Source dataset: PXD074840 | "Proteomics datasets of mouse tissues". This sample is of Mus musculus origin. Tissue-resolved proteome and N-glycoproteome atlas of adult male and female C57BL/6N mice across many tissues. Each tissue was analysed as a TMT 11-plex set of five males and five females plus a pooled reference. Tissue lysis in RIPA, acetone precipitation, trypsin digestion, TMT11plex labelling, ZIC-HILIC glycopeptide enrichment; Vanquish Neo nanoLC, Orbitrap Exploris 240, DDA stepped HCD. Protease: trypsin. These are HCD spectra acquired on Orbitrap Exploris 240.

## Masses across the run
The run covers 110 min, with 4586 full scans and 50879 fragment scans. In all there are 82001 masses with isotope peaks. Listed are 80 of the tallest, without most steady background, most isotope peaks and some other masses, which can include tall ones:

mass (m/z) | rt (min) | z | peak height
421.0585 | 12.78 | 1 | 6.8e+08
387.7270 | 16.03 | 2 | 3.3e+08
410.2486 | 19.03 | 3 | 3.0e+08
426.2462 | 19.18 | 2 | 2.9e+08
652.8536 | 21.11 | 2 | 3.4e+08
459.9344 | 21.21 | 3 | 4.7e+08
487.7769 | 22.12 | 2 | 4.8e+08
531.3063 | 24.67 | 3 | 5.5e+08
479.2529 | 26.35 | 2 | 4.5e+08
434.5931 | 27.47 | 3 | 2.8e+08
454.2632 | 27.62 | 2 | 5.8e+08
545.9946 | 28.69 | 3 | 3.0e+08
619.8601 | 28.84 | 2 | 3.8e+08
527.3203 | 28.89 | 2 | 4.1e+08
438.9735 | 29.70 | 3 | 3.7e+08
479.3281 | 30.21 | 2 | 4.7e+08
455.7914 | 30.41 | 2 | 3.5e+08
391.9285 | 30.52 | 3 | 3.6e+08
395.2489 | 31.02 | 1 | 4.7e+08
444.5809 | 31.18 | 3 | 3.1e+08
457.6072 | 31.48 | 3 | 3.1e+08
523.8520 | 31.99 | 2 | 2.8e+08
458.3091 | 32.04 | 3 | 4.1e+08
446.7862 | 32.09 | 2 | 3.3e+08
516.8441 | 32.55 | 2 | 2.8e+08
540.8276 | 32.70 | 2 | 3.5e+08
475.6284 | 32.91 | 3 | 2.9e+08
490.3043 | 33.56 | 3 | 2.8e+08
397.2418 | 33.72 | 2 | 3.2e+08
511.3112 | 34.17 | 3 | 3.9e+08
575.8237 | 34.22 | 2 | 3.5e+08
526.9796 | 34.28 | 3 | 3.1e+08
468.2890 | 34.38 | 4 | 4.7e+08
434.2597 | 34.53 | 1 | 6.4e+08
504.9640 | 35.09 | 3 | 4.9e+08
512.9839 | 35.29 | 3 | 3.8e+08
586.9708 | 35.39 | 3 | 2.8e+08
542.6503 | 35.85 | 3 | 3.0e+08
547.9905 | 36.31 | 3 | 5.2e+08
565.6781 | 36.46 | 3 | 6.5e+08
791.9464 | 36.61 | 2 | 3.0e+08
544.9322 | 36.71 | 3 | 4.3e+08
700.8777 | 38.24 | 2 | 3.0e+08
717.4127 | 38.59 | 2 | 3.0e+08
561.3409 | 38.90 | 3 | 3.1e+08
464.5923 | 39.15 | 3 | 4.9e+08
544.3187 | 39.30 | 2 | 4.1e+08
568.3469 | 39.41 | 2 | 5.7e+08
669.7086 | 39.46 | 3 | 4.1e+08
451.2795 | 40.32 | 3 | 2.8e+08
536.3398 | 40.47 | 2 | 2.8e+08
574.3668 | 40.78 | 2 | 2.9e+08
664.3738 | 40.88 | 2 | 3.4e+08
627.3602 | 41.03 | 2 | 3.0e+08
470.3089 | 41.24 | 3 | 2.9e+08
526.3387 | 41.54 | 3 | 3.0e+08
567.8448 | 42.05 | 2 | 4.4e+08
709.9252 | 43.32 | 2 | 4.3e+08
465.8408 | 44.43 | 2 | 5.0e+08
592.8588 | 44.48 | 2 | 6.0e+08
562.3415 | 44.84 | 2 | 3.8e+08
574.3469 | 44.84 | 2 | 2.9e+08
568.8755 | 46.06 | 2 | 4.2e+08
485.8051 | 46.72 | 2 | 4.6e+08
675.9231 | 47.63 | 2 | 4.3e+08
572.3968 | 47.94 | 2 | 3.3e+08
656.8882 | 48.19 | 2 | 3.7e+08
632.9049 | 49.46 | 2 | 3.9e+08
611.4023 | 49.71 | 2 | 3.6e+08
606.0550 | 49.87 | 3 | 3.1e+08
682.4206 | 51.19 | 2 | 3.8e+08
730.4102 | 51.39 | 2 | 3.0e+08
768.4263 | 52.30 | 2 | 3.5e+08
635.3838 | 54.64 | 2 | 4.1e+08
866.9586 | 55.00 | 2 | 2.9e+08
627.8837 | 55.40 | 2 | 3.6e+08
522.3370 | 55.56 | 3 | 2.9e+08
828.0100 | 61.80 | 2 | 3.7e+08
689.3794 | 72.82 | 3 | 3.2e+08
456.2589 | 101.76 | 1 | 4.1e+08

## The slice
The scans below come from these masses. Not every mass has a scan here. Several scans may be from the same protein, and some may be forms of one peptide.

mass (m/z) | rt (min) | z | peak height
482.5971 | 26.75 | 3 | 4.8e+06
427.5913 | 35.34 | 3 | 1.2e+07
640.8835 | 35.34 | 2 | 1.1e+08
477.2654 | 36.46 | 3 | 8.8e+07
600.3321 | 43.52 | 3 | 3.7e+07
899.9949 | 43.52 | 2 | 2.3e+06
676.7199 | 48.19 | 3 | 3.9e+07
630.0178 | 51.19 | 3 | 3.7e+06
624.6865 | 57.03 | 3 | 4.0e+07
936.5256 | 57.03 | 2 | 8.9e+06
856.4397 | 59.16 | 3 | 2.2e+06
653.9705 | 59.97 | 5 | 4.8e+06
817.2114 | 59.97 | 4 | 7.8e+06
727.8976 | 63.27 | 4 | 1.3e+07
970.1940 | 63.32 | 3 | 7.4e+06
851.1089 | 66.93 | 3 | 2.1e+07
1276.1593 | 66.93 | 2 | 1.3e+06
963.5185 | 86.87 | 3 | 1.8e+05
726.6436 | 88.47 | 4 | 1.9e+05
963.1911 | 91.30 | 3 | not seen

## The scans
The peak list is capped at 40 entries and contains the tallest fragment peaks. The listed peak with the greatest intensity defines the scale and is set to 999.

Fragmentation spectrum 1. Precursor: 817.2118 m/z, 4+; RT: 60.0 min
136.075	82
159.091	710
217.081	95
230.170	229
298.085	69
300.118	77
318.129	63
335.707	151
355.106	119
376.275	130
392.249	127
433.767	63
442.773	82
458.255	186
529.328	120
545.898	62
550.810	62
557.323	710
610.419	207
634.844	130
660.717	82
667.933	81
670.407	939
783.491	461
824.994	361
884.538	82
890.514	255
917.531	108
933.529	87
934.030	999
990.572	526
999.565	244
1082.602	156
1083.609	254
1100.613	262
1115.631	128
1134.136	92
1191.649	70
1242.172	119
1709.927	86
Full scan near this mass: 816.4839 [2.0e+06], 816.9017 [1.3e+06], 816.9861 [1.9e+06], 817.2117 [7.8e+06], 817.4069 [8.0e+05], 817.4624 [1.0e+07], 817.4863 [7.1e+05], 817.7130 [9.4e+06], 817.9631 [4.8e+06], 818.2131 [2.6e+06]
Top candidate: (tmt)-GGNVLITDTWISMGQEDEK(tmt)K(tmt)K(tmt)
Est. probability: 99%
Explained peaks:
imm. W: 159.091
internal-TD: 217.081
whole tag: 230.170
internal-TDT-H2O: 300.118
internal-TDT: 318.129
y1: 376.275
b3: 458.255
a4: 529.328
y3++: 545.898
b4: 557.323
y4++: 610.419
y11+++: 660.717
y5++: 667.933
b5: 670.407
b6: 783.491
y8++: 824.994
b7: 884.538
y9++: 890.514
y10++: 934.030
y11++: 990.572
b8: 999.565
b9-H2O: 1082.602
y12++: 1083.609
b9: 1100.613
y13++: 1134.136
y14++: 1191.649
y15++: 1242.172

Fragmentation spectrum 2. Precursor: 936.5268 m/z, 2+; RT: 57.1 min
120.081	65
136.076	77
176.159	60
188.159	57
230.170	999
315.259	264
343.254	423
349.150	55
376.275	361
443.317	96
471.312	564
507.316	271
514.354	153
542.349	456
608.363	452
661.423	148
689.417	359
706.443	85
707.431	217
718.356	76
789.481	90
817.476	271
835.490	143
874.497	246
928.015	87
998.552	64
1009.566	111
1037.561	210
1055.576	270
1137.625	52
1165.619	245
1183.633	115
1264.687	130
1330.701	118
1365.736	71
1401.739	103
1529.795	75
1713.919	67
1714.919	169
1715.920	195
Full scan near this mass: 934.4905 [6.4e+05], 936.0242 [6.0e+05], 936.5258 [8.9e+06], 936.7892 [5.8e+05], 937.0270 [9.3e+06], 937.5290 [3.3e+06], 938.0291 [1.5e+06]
Top candidate: (tmt)-LQAFQGYQVTMK(tmt)
Est. probability: 99%
Explained peaks:
imm. F: 120.081
imm. Y: 136.076
whole tag: 230.170
a1: 315.259
b1: 343.254
internal-QGY: 349.150
y1: 376.275
a2: 443.317
b2: 471.312
y2: 507.316
a3: 514.354
b3: 542.349
y3: 608.363
a4: 661.423
b4: 689.417
y4: 707.431
a5: 789.481
b5: 817.476
y5: 835.490
b6: 874.497
precursor-NH3++: 928.015
y6: 998.552
a7: 1009.566
b7: 1037.561
y7: 1055.576
a8: 1137.625
b8: 1165.619
y8: 1183.633
b9: 1264.687
y9: 1330.701
b10: 1365.736
y10: 1401.739
y11: 1529.795

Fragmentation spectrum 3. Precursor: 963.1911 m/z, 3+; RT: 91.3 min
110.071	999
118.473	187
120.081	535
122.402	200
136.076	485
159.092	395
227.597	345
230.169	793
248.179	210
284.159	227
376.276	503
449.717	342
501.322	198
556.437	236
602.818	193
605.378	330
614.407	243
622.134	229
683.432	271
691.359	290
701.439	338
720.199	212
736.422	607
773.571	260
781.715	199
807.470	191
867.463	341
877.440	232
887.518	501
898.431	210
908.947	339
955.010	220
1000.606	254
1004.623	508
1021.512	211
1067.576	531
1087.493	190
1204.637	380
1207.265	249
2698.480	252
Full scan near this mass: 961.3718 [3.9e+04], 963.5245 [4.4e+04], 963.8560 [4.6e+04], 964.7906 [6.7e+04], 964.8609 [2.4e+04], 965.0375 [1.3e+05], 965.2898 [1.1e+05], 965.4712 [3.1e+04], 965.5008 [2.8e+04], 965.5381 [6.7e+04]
Top candidate: (tmt)-GLTLSWIGDGNNILHSIMMSAAK(tmt)
Est. probability: 99%
Explained peaks:
imm. H: 110.071
imm. W: 159.092
whole tag: 230.169
y1: 376.276
b3: 501.322
y9++: 602.818
y4: 605.378
b4: 614.407
b5-H2O: 683.432
b5: 701.439
y5: 736.422
y6: 867.463
b6: 887.518
b7: 1000.606
y8: 1067.576
y9: 1204.637

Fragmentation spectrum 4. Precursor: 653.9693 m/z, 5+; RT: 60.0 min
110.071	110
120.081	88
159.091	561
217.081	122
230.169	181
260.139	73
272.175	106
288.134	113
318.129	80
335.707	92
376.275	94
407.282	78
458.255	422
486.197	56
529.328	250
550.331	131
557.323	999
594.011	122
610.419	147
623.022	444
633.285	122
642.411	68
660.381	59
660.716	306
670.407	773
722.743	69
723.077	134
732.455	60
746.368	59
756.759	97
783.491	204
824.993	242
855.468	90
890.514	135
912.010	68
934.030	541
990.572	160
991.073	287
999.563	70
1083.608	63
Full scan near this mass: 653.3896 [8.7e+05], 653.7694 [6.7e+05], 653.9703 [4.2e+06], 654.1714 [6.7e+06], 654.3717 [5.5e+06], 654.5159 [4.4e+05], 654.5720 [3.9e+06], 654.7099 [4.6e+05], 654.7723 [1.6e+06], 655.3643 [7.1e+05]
Same neutral mass as scan 1, in a different charge state and at about the same time. Recurring here: that scan's y1, y4++, y8++, y9++, y10++, y11++, y11+++ and y12++.
Top candidate: (tmt)-GGNVLITDTWISMGQEDEK(tmt)K(tmt)K(tmt)
Est. probability: 99%
Explained peaks:
imm. W: 159.091
internal-TD: 217.081
whole tag: 230.169
internal-TW-CO: 260.139
internal-TW: 288.134
internal-TDT: 318.129
y1: 376.275
y4+++: 407.282
b3: 458.255
a4: 529.328
y8+++: 550.331
b4: 557.323
y9+++: 594.011
y4++: 610.419
y10+++: 623.022
a5: 642.411
y11+++: 660.716
b5: 670.407
y12+++: 722.743
y12+++ 13C: 723.077
y6++: 732.455
b6: 783.491
y8++: 824.993
y9++: 890.514
y10++: 934.030
y11++: 990.572
y11++ 13C: 991.073
b8: 999.563
y12++: 1083.608

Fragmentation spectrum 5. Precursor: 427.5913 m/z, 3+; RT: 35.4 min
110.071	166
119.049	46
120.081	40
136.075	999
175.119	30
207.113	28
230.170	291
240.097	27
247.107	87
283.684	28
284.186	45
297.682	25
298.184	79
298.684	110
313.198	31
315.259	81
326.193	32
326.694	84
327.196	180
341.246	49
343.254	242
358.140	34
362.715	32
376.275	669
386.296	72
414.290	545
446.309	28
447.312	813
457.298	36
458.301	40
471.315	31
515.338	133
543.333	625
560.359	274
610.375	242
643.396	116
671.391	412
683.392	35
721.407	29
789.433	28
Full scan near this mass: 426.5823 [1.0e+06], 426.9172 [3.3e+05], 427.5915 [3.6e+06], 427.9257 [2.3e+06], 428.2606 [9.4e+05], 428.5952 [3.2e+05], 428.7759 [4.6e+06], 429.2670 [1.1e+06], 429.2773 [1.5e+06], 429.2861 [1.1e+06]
Top candidate: (tmt)-LAEQYAK(tmt)
Est. probability: 99%
Explained peaks:
imm. Y: 136.075
whole tag: 230.170
a1: 315.259
b1: 343.254
y1: 376.275
a2: 386.296
b2: 414.290
y2: 447.312
a3: 515.338
b3: 543.333
y3: 610.375
a4: 643.396
b4: 671.391
y4-NH3: 721.407

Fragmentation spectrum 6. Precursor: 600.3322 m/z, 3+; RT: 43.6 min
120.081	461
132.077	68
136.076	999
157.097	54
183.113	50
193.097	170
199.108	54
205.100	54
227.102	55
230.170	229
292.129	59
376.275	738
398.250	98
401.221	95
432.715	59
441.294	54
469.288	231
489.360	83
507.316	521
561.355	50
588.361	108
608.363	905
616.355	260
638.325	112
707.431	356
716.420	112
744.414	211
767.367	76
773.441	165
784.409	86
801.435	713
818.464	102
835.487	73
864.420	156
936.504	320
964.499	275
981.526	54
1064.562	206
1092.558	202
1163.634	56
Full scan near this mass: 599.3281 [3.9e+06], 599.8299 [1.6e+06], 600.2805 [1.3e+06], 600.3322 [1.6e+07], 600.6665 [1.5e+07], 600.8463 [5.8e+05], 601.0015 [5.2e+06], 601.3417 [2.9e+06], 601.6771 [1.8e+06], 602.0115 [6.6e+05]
Against scan 2, this peptide measures about 73.06 Da lighter. The peaks in common include that scan's y1, y2, y3, y4 and y5. Shifted by that mass: scan 2's b2 to 398.250 (b3 here), b3 to 469.288 (b4 here), b4 to 616.355 (b5 here), b5 to 744.414 (b6 here), b6 to 801.435 (b7 here).
Top candidate: RLQAFQGYQVTMK(tmt)
Est. probability: 99%
Explained peaks:
imm. F: 120.081
imm. Y: 136.076
whole tag: 230.170
internal-YQ: 292.129
y1: 376.275
b3: 398.250
b7++: 401.221
a4: 441.294
b4: 469.288
y2: 507.316
a5: 588.361
y3: 608.363
b5: 616.355
b11-NH3++: 638.325
y4: 707.431
a6: 716.420
b6: 744.414
a7: 773.441
b7-NH3: 784.409
b7: 801.435
y5-NH3: 818.464
y5: 835.487
a8: 936.504
b8: 964.499
y6-NH3: 981.526
a9: 1064.562
b9: 1092.558

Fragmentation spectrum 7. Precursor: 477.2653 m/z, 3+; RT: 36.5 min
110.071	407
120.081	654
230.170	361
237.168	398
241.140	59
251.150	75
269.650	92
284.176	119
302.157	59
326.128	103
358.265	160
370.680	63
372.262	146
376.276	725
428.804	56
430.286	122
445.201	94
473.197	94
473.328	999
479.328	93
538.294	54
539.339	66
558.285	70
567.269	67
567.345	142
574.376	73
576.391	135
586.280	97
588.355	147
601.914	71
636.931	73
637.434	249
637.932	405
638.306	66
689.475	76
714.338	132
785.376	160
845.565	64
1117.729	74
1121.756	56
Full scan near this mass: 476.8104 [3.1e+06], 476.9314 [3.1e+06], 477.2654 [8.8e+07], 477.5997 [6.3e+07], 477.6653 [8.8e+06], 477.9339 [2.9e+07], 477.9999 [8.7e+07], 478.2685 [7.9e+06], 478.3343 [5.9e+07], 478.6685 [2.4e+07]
Top candidate: FGMHLQAATPK(tmt)
Est. probability: 99%
Explained peaks:
imm. H: 110.071
imm. F: 120.081
whole tag: 230.170
y2++: 237.168
internal-HL: 251.150
internal-GMH: 326.128
y1-H2O: 358.265
y1: 376.276
a4: 445.201
b4: 473.197
y2: 473.328
a5: 558.285
y3: 574.376
b5: 586.280
b6: 714.338
b7: 785.376

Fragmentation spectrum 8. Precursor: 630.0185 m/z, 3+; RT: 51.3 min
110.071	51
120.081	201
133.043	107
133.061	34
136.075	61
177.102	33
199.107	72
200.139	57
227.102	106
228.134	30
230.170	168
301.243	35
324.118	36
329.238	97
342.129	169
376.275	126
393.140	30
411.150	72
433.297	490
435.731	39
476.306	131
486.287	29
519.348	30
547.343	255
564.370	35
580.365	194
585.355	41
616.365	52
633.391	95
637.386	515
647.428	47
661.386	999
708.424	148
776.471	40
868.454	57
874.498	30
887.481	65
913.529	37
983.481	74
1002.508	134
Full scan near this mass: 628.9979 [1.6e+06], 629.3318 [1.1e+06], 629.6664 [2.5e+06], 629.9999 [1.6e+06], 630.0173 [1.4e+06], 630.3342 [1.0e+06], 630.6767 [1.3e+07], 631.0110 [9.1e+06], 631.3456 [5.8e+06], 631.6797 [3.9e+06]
Top candidate: (tmt)-LQAFQGYQVTM(ox)K(tmt)
Est. probability: 60%
Explained peaks:
imm. F: 120.081
imm. Y: 136.075
whole tag: 230.170
y1: 376.275
b6: 874.498

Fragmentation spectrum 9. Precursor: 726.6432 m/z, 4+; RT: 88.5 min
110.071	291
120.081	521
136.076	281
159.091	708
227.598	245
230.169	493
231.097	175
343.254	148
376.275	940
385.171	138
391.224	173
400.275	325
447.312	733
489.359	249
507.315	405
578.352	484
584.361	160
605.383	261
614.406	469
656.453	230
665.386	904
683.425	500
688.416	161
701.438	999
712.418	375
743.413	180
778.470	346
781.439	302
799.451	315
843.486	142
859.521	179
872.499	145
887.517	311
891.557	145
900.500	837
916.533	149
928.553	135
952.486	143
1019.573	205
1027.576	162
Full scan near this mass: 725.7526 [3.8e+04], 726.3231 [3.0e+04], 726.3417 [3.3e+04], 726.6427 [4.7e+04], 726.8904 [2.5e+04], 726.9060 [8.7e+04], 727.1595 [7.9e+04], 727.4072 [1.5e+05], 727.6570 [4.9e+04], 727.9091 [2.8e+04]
Compared with scan 3, the neutral mass is about 15.99 Da heavier. The peaks in common include that scan's b4, b5, b6, y1 and y4.
Top candidate: (tmt)-GLTLSWIGDGNNILHSIMM(ox)SAAK(tmt)
Est. probability: 55%
Close rivals: (tmt)-GLTLSWIGDGNNILHSIM(ox)MSAAK(tmt) - 30%
Same sequence; the site is what is uncertain.
Explained peaks for the leading candidate:
imm. H: 110.071
imm. W: 159.091
whole tag: 230.169
y1: 376.275
b2: 400.275
y2: 447.312
y4: 605.383
b4: 614.406
b5-H2O: 683.425
y5-CH4SO: 688.416
b5: 701.438
a6: 859.521
b6: 887.517
y16++: 952.486
y8-CH4SO: 1019.573

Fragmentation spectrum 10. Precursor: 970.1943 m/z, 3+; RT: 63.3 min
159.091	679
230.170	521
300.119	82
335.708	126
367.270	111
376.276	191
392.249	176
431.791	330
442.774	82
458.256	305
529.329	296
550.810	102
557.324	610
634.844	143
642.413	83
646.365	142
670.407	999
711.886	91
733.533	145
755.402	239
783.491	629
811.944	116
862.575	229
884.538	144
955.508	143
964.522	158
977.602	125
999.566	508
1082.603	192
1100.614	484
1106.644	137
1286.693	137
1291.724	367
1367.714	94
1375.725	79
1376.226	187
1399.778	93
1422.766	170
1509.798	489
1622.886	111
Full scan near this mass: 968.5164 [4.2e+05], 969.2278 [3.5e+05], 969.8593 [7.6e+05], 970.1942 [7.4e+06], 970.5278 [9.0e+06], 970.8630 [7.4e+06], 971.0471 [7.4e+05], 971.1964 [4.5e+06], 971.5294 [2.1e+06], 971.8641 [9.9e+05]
Compared with scan 4, the neutral mass is about 357.25 Da lighter. The peaks in common include that scan's b3, b4, b5, b6, b8 and y1. Moved by the same mass, divided by the ion's charge: that scan's y4++ to 431.791 (y3++ here), y8++ to 646.365 (y7++ here), y9++ to 711.886 (y8++ here), y10++ to 755.402 (y9++ here), y11++ to 811.944 (y10++ here).
Top candidate: (tmt)-GGNVLITDTWISMGQEDEK(tmt)K(tmt)
Est. probability: 99%
Explained peaks:
imm. W: 159.091
whole tag: 230.170
y2++: 367.270
y1: 376.276
y3++: 431.791
b3: 458.256
a4: 529.329
b4: 557.324
a5: 642.413
y7++: 646.365
b5: 670.407
y8++: 711.886
y2: 733.533
y9++: 755.402
b6: 783.491
y10++: 811.944
y3: 862.575
b7: 884.538
y12++: 955.508
precursor-NH3+++: 964.522
y4: 977.602
b8: 999.566
b9-H2O: 1082.603
b9: 1100.614
y5: 1106.644
b10: 1286.693
y7: 1291.724
b11: 1399.778
y8: 1422.766
y9: 1509.798
y10: 1622.886

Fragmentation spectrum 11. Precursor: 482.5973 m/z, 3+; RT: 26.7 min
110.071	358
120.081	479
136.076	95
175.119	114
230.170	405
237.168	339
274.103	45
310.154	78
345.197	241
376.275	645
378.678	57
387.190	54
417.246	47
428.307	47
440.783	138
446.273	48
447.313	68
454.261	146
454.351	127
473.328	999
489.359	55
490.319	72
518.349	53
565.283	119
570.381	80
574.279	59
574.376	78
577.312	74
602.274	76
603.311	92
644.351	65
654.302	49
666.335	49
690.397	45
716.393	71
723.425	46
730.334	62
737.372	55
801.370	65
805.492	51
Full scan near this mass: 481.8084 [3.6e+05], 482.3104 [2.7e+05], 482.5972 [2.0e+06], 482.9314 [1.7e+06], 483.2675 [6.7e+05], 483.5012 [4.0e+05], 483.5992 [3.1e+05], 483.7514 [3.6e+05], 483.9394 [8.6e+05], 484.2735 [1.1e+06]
Compared with scan 7, this peptide measures about 16.00 Da heavier. Shared peaks include that scan's y1, y2, y2++ and y3. Moved by the same mass: scan 7's b5 to 602.274, b6 to 730.334, b7 to 801.370.
Top candidate: FGM(ox)HLQAATPK(tmt)
Est. probability: 90%
Close rivals: FGMH(ox)LQAATPK(tmt) - 5%
Same sequence; the site is what is uncertain.
Explained peaks for the leading candidate:
imm. H: 110.071
imm. F: 120.081
whole tag: 230.170
y2++: 237.168
y1: 376.275
y2: 473.328
a5: 574.279
y3: 574.376
b5: 602.274
b6-CH4SO: 666.335
b6: 730.334
b7-CH4SO: 737.372
b7: 801.370

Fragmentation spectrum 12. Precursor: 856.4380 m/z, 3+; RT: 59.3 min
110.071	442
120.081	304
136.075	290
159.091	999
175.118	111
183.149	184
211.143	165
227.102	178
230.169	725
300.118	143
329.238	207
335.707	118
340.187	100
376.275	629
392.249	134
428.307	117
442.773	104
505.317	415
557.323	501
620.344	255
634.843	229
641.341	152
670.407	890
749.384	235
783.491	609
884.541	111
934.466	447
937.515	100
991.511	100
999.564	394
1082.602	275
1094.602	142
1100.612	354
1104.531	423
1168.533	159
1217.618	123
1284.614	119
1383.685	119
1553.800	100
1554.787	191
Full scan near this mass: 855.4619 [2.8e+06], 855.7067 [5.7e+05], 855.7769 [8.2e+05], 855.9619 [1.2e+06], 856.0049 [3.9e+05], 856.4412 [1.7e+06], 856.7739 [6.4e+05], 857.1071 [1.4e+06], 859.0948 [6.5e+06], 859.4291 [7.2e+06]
Against scan 10, this peptide measures about 341.27 Da lighter. The peaks in common include scan 10's b4, b5, b6, b7, b8, b9 and y1. Shifted by that mass: scan 10's y9 to 1168.533 (y8 here).
Top candidate: (tmt)-GGNVLITDTWISM(ox)GQEDEK(tmt)
Est. probability: 99%
Explained peaks:
imm. W: 159.091
whole tag: 230.169
y1: 376.275
y2: 505.317
b4: 557.323
y3: 620.344
b5: 670.407
y4: 749.384
b6: 783.491
b7: 884.541
y6: 934.466
b8: 999.564
b9-H2O: 1082.602
b9: 1100.612
y8-CH4SO: 1104.531
y8: 1168.533
y9-CH4SO: 1217.618

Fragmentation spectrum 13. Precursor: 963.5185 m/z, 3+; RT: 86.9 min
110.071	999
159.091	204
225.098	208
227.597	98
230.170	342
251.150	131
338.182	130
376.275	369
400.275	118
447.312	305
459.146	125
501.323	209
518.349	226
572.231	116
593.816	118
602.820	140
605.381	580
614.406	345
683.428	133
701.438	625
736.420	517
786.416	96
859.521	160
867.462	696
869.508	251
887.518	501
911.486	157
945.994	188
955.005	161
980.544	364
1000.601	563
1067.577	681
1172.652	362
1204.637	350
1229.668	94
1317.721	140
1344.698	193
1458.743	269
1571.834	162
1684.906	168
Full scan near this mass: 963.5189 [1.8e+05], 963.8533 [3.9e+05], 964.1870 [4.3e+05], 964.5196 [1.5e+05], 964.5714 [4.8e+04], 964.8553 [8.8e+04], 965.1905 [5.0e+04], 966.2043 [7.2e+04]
Compared with scan 3, this peptide measures about 0.98 Da heavier. Recurring here: that scan's b7, y1, y4, y5, y6, y8, y9 and y9++.
Top candidate: (tmt)-GLTLSWIGDGN(deam)NILHSIMMSAAK(tmt)
Est. probability: 95%
Explained peaks:
imm. H: 110.071
imm. W: 159.091
internal-HS: 225.098
whole tag: 230.170
internal-LH: 251.150
internal-LHS: 338.182
y1: 376.275
b2: 400.275
y2: 447.312
b3: 501.323
y3: 518.349
y9-H2O++: 593.816
y9++: 602.820
y4: 605.381
b4: 614.406
b5-H2O: 683.428
b5: 701.438
y5: 736.420
a6: 859.521
y6: 867.462
b6-H2O: 869.508
b6: 887.518
b15++: 911.486
b16-H2O++: 945.994
b16++: 955.005
y7: 980.544
b7: 1000.601
y8: 1067.577
b9: 1172.652
y9: 1204.637
b10: 1229.668
y10: 1317.721
b11: 1344.698
b12: 1458.743
b13: 1571.834
b14: 1684.906

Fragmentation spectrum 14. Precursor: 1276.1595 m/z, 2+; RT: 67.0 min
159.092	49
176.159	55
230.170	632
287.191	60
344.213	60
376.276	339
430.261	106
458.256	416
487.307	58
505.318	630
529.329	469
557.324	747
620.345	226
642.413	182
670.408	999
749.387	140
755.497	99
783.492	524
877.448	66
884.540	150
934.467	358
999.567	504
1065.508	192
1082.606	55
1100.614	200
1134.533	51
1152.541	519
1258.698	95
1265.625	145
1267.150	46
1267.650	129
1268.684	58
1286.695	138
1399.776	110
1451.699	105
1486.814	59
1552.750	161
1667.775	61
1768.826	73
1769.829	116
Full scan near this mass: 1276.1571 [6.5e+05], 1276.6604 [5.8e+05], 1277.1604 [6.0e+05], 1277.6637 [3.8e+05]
Relative to scan 12, the neutral mass is about 15.99 Da lighter. Recurring here: scan 12's b7, b8, b9, y1, y2, y3, y4 and y6. Moved by the same mass: that scan's y8 to 1152.541.
Top candidate: (tmt)-GGNVLITDTWISMGQEDEK(tmt)
Est. probability: 99%
Explained peaks:
imm. W: 159.092
whole tag: 230.170
b1: 287.191
b2: 344.213
y1: 376.276
a3: 430.261
b3: 458.256
y2-H2O: 487.307
y2: 505.318
a4: 529.329
b4: 557.324
y3: 620.345
a5: 642.413
b5: 670.408
y4: 749.387
a6: 755.497
b6: 783.492
y5: 877.448
b7: 884.540
y6: 934.467
b8: 999.567
y7: 1065.508
b9-H2O: 1082.606
b9: 1100.614
y8-H2O: 1134.533
y8: 1152.541
a10: 1258.698
y9: 1265.625
precursor-H2O++: 1267.150
precursor-NH3++: 1267.650
b10-H2O: 1268.684
b10: 1286.695
b11: 1399.776
y10: 1451.699
b12: 1486.814
y11: 1552.750
y12: 1667.775
y13: 1768.826
y13 13C: 1769.829

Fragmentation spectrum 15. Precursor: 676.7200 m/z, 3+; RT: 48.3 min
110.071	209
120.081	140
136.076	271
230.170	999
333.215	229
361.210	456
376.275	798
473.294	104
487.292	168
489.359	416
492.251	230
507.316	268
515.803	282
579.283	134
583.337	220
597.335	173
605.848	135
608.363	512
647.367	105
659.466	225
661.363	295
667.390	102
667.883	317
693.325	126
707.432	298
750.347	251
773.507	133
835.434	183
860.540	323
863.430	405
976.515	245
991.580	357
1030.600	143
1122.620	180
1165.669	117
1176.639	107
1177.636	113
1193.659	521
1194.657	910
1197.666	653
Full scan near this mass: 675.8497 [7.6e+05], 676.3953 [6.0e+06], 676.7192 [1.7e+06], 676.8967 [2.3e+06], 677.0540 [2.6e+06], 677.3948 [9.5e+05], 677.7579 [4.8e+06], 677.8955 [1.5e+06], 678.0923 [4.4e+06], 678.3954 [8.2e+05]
Relative to scan 6, the neutral mass is about 229.16 Da heavier. The peaks in common include that scan's y1, y2, y3 and y4. Moved by the same mass, divided by the ion's charge: scan 6's b7 to 1030.600, b7++ to 515.803, b8 to 1193.659.
Top candidate: (tmt)-RLQAFQGYQVTMK(tmt)
Est. probability: 99%
Explained peaks:
imm. F: 120.081
imm. Y: 136.076
whole tag: 230.170
y1: 376.275
b6++: 487.292
y2: 507.316
b7++: 515.803
b8++: 597.335
y3: 608.363
b9++: 661.363
y4: 707.432
b7: 1030.600
a8: 1165.669
b8-NH3: 1176.639
b8-NH3 13C: 1177.636
b8: 1193.659
Likely interfering peptide: (tmt)-MMSNGILK(tmt), charge 2, m/z 676.40; its peaks: y2 489.359, b2 492.251, b3 579.283, y4 659.466, b4 693.325, b5 750.347, y5 773.507, y6 860.540, b6 863.430, b7 976.515, y7 991.580

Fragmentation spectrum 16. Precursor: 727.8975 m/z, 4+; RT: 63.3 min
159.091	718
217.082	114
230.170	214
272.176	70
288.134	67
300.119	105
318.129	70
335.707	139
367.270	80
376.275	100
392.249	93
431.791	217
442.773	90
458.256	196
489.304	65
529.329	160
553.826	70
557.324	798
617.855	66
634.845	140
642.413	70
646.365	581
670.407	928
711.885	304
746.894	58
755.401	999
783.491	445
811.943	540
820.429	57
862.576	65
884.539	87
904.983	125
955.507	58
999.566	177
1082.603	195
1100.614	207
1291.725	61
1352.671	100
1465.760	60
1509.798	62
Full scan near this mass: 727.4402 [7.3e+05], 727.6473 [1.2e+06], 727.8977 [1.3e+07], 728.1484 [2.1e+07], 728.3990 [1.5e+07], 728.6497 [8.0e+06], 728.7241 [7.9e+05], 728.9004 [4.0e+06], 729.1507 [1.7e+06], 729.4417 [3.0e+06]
Same neutral mass as scan 10, at another charge and at about the same time. Recurring here: scan 10's y3++, y7, y7++, y8++, y9, y9++, y10++ and y12++.
Top candidate: (tmt)-GGNVLITDTWISMGQEDEK(tmt)K(tmt)
Est. probability: 99%
Explained peaks:
imm. W: 159.091
internal-TD: 217.082
whole tag: 230.170
internal-TW: 288.134
internal-TDT-H2O: 300.119
internal-TDT: 318.129
y2++: 367.270
y1: 376.275
y3++: 431.791
b3: 458.256
y4++: 489.304
a4: 529.329
y5++: 553.826
b4: 557.324
y6++: 617.855
a5: 642.413
y7++: 646.365
b5: 670.407
y8++: 711.885
y9-NH3++: 746.894
y9++: 755.401
b6: 783.491
y10++: 811.943
y3: 862.576
b7: 884.539
y11++: 904.983
y12++: 955.507
b8: 999.566
b9-H2O: 1082.603
b9: 1100.614
y7: 1291.725
y9: 1509.798

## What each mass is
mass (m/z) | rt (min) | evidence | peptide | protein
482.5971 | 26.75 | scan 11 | FGM(ox)HLQAATPK(tmt) (site uncertain) | Otc
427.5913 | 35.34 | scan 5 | (tmt)-LAEQYAK(tmt) | Otc
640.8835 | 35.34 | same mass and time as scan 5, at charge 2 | (tmt)-LAEQYAK(tmt) | Otc
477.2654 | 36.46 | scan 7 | FGMHLQAATPK(tmt) | Otc
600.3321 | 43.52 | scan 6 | RLQAFQGYQVTMK(tmt) | Otc
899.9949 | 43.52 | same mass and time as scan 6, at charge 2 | RLQAFQGYQVTMK(tmt) | Otc
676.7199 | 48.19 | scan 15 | (tmt)-RLQAFQGYQVTMK(tmt) | Otc
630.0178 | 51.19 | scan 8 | (tmt)-LQAFQGYQVTM(ox)K(tmt) (uncertain) | Otc, if the peptide is right
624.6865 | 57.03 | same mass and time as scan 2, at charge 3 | (tmt)-LQAFQGYQVTMK(tmt) | Otc
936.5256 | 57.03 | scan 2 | (tmt)-LQAFQGYQVTMK(tmt) | Otc
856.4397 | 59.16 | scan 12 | (tmt)-GGNVLITDTWISM(ox)GQEDEK(tmt) | Otc
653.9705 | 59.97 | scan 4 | (tmt)-GGNVLITDTWISMGQEDEK(tmt)K(tmt)K(tmt) | Otc
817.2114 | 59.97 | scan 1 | (tmt)-GGNVLITDTWISMGQEDEK(tmt)K(tmt)K(tmt) | Otc
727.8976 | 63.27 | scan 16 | (tmt)-GGNVLITDTWISMGQEDEK(tmt)K(tmt) | Otc
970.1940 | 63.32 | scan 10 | (tmt)-GGNVLITDTWISMGQEDEK(tmt)K(tmt) | Otc
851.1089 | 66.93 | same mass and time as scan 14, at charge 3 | (tmt)-GGNVLITDTWISMGQEDEK(tmt) | Otc
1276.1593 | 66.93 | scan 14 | (tmt)-GGNVLITDTWISMGQEDEK(tmt) | Otc
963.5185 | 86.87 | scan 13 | (tmt)-GLTLSWIGDGN(deam)NILHSIMMSAAK(tmt) | Otc
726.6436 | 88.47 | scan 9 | (tmt)-GLTLSWIGDGNNILHSIMM(ox)SAAK(tmt) (site uncertain) | Otc
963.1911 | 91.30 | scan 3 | (tmt)-GLTLSWIGDGNNILHSIMMSAAK(tmt) | Otc

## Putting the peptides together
- Scans 1, 2, 3, 4, 5, 6, 7, 9, 10, 11, 12, 13, 14, 15 and 16: 8 peptides of Ornithine transcarbamylase, mitochondrial (Otc, P11725). These scans cover residues 188-221, 232-238 and 256-289 of its 354 residues. Scan 8 may belong here too.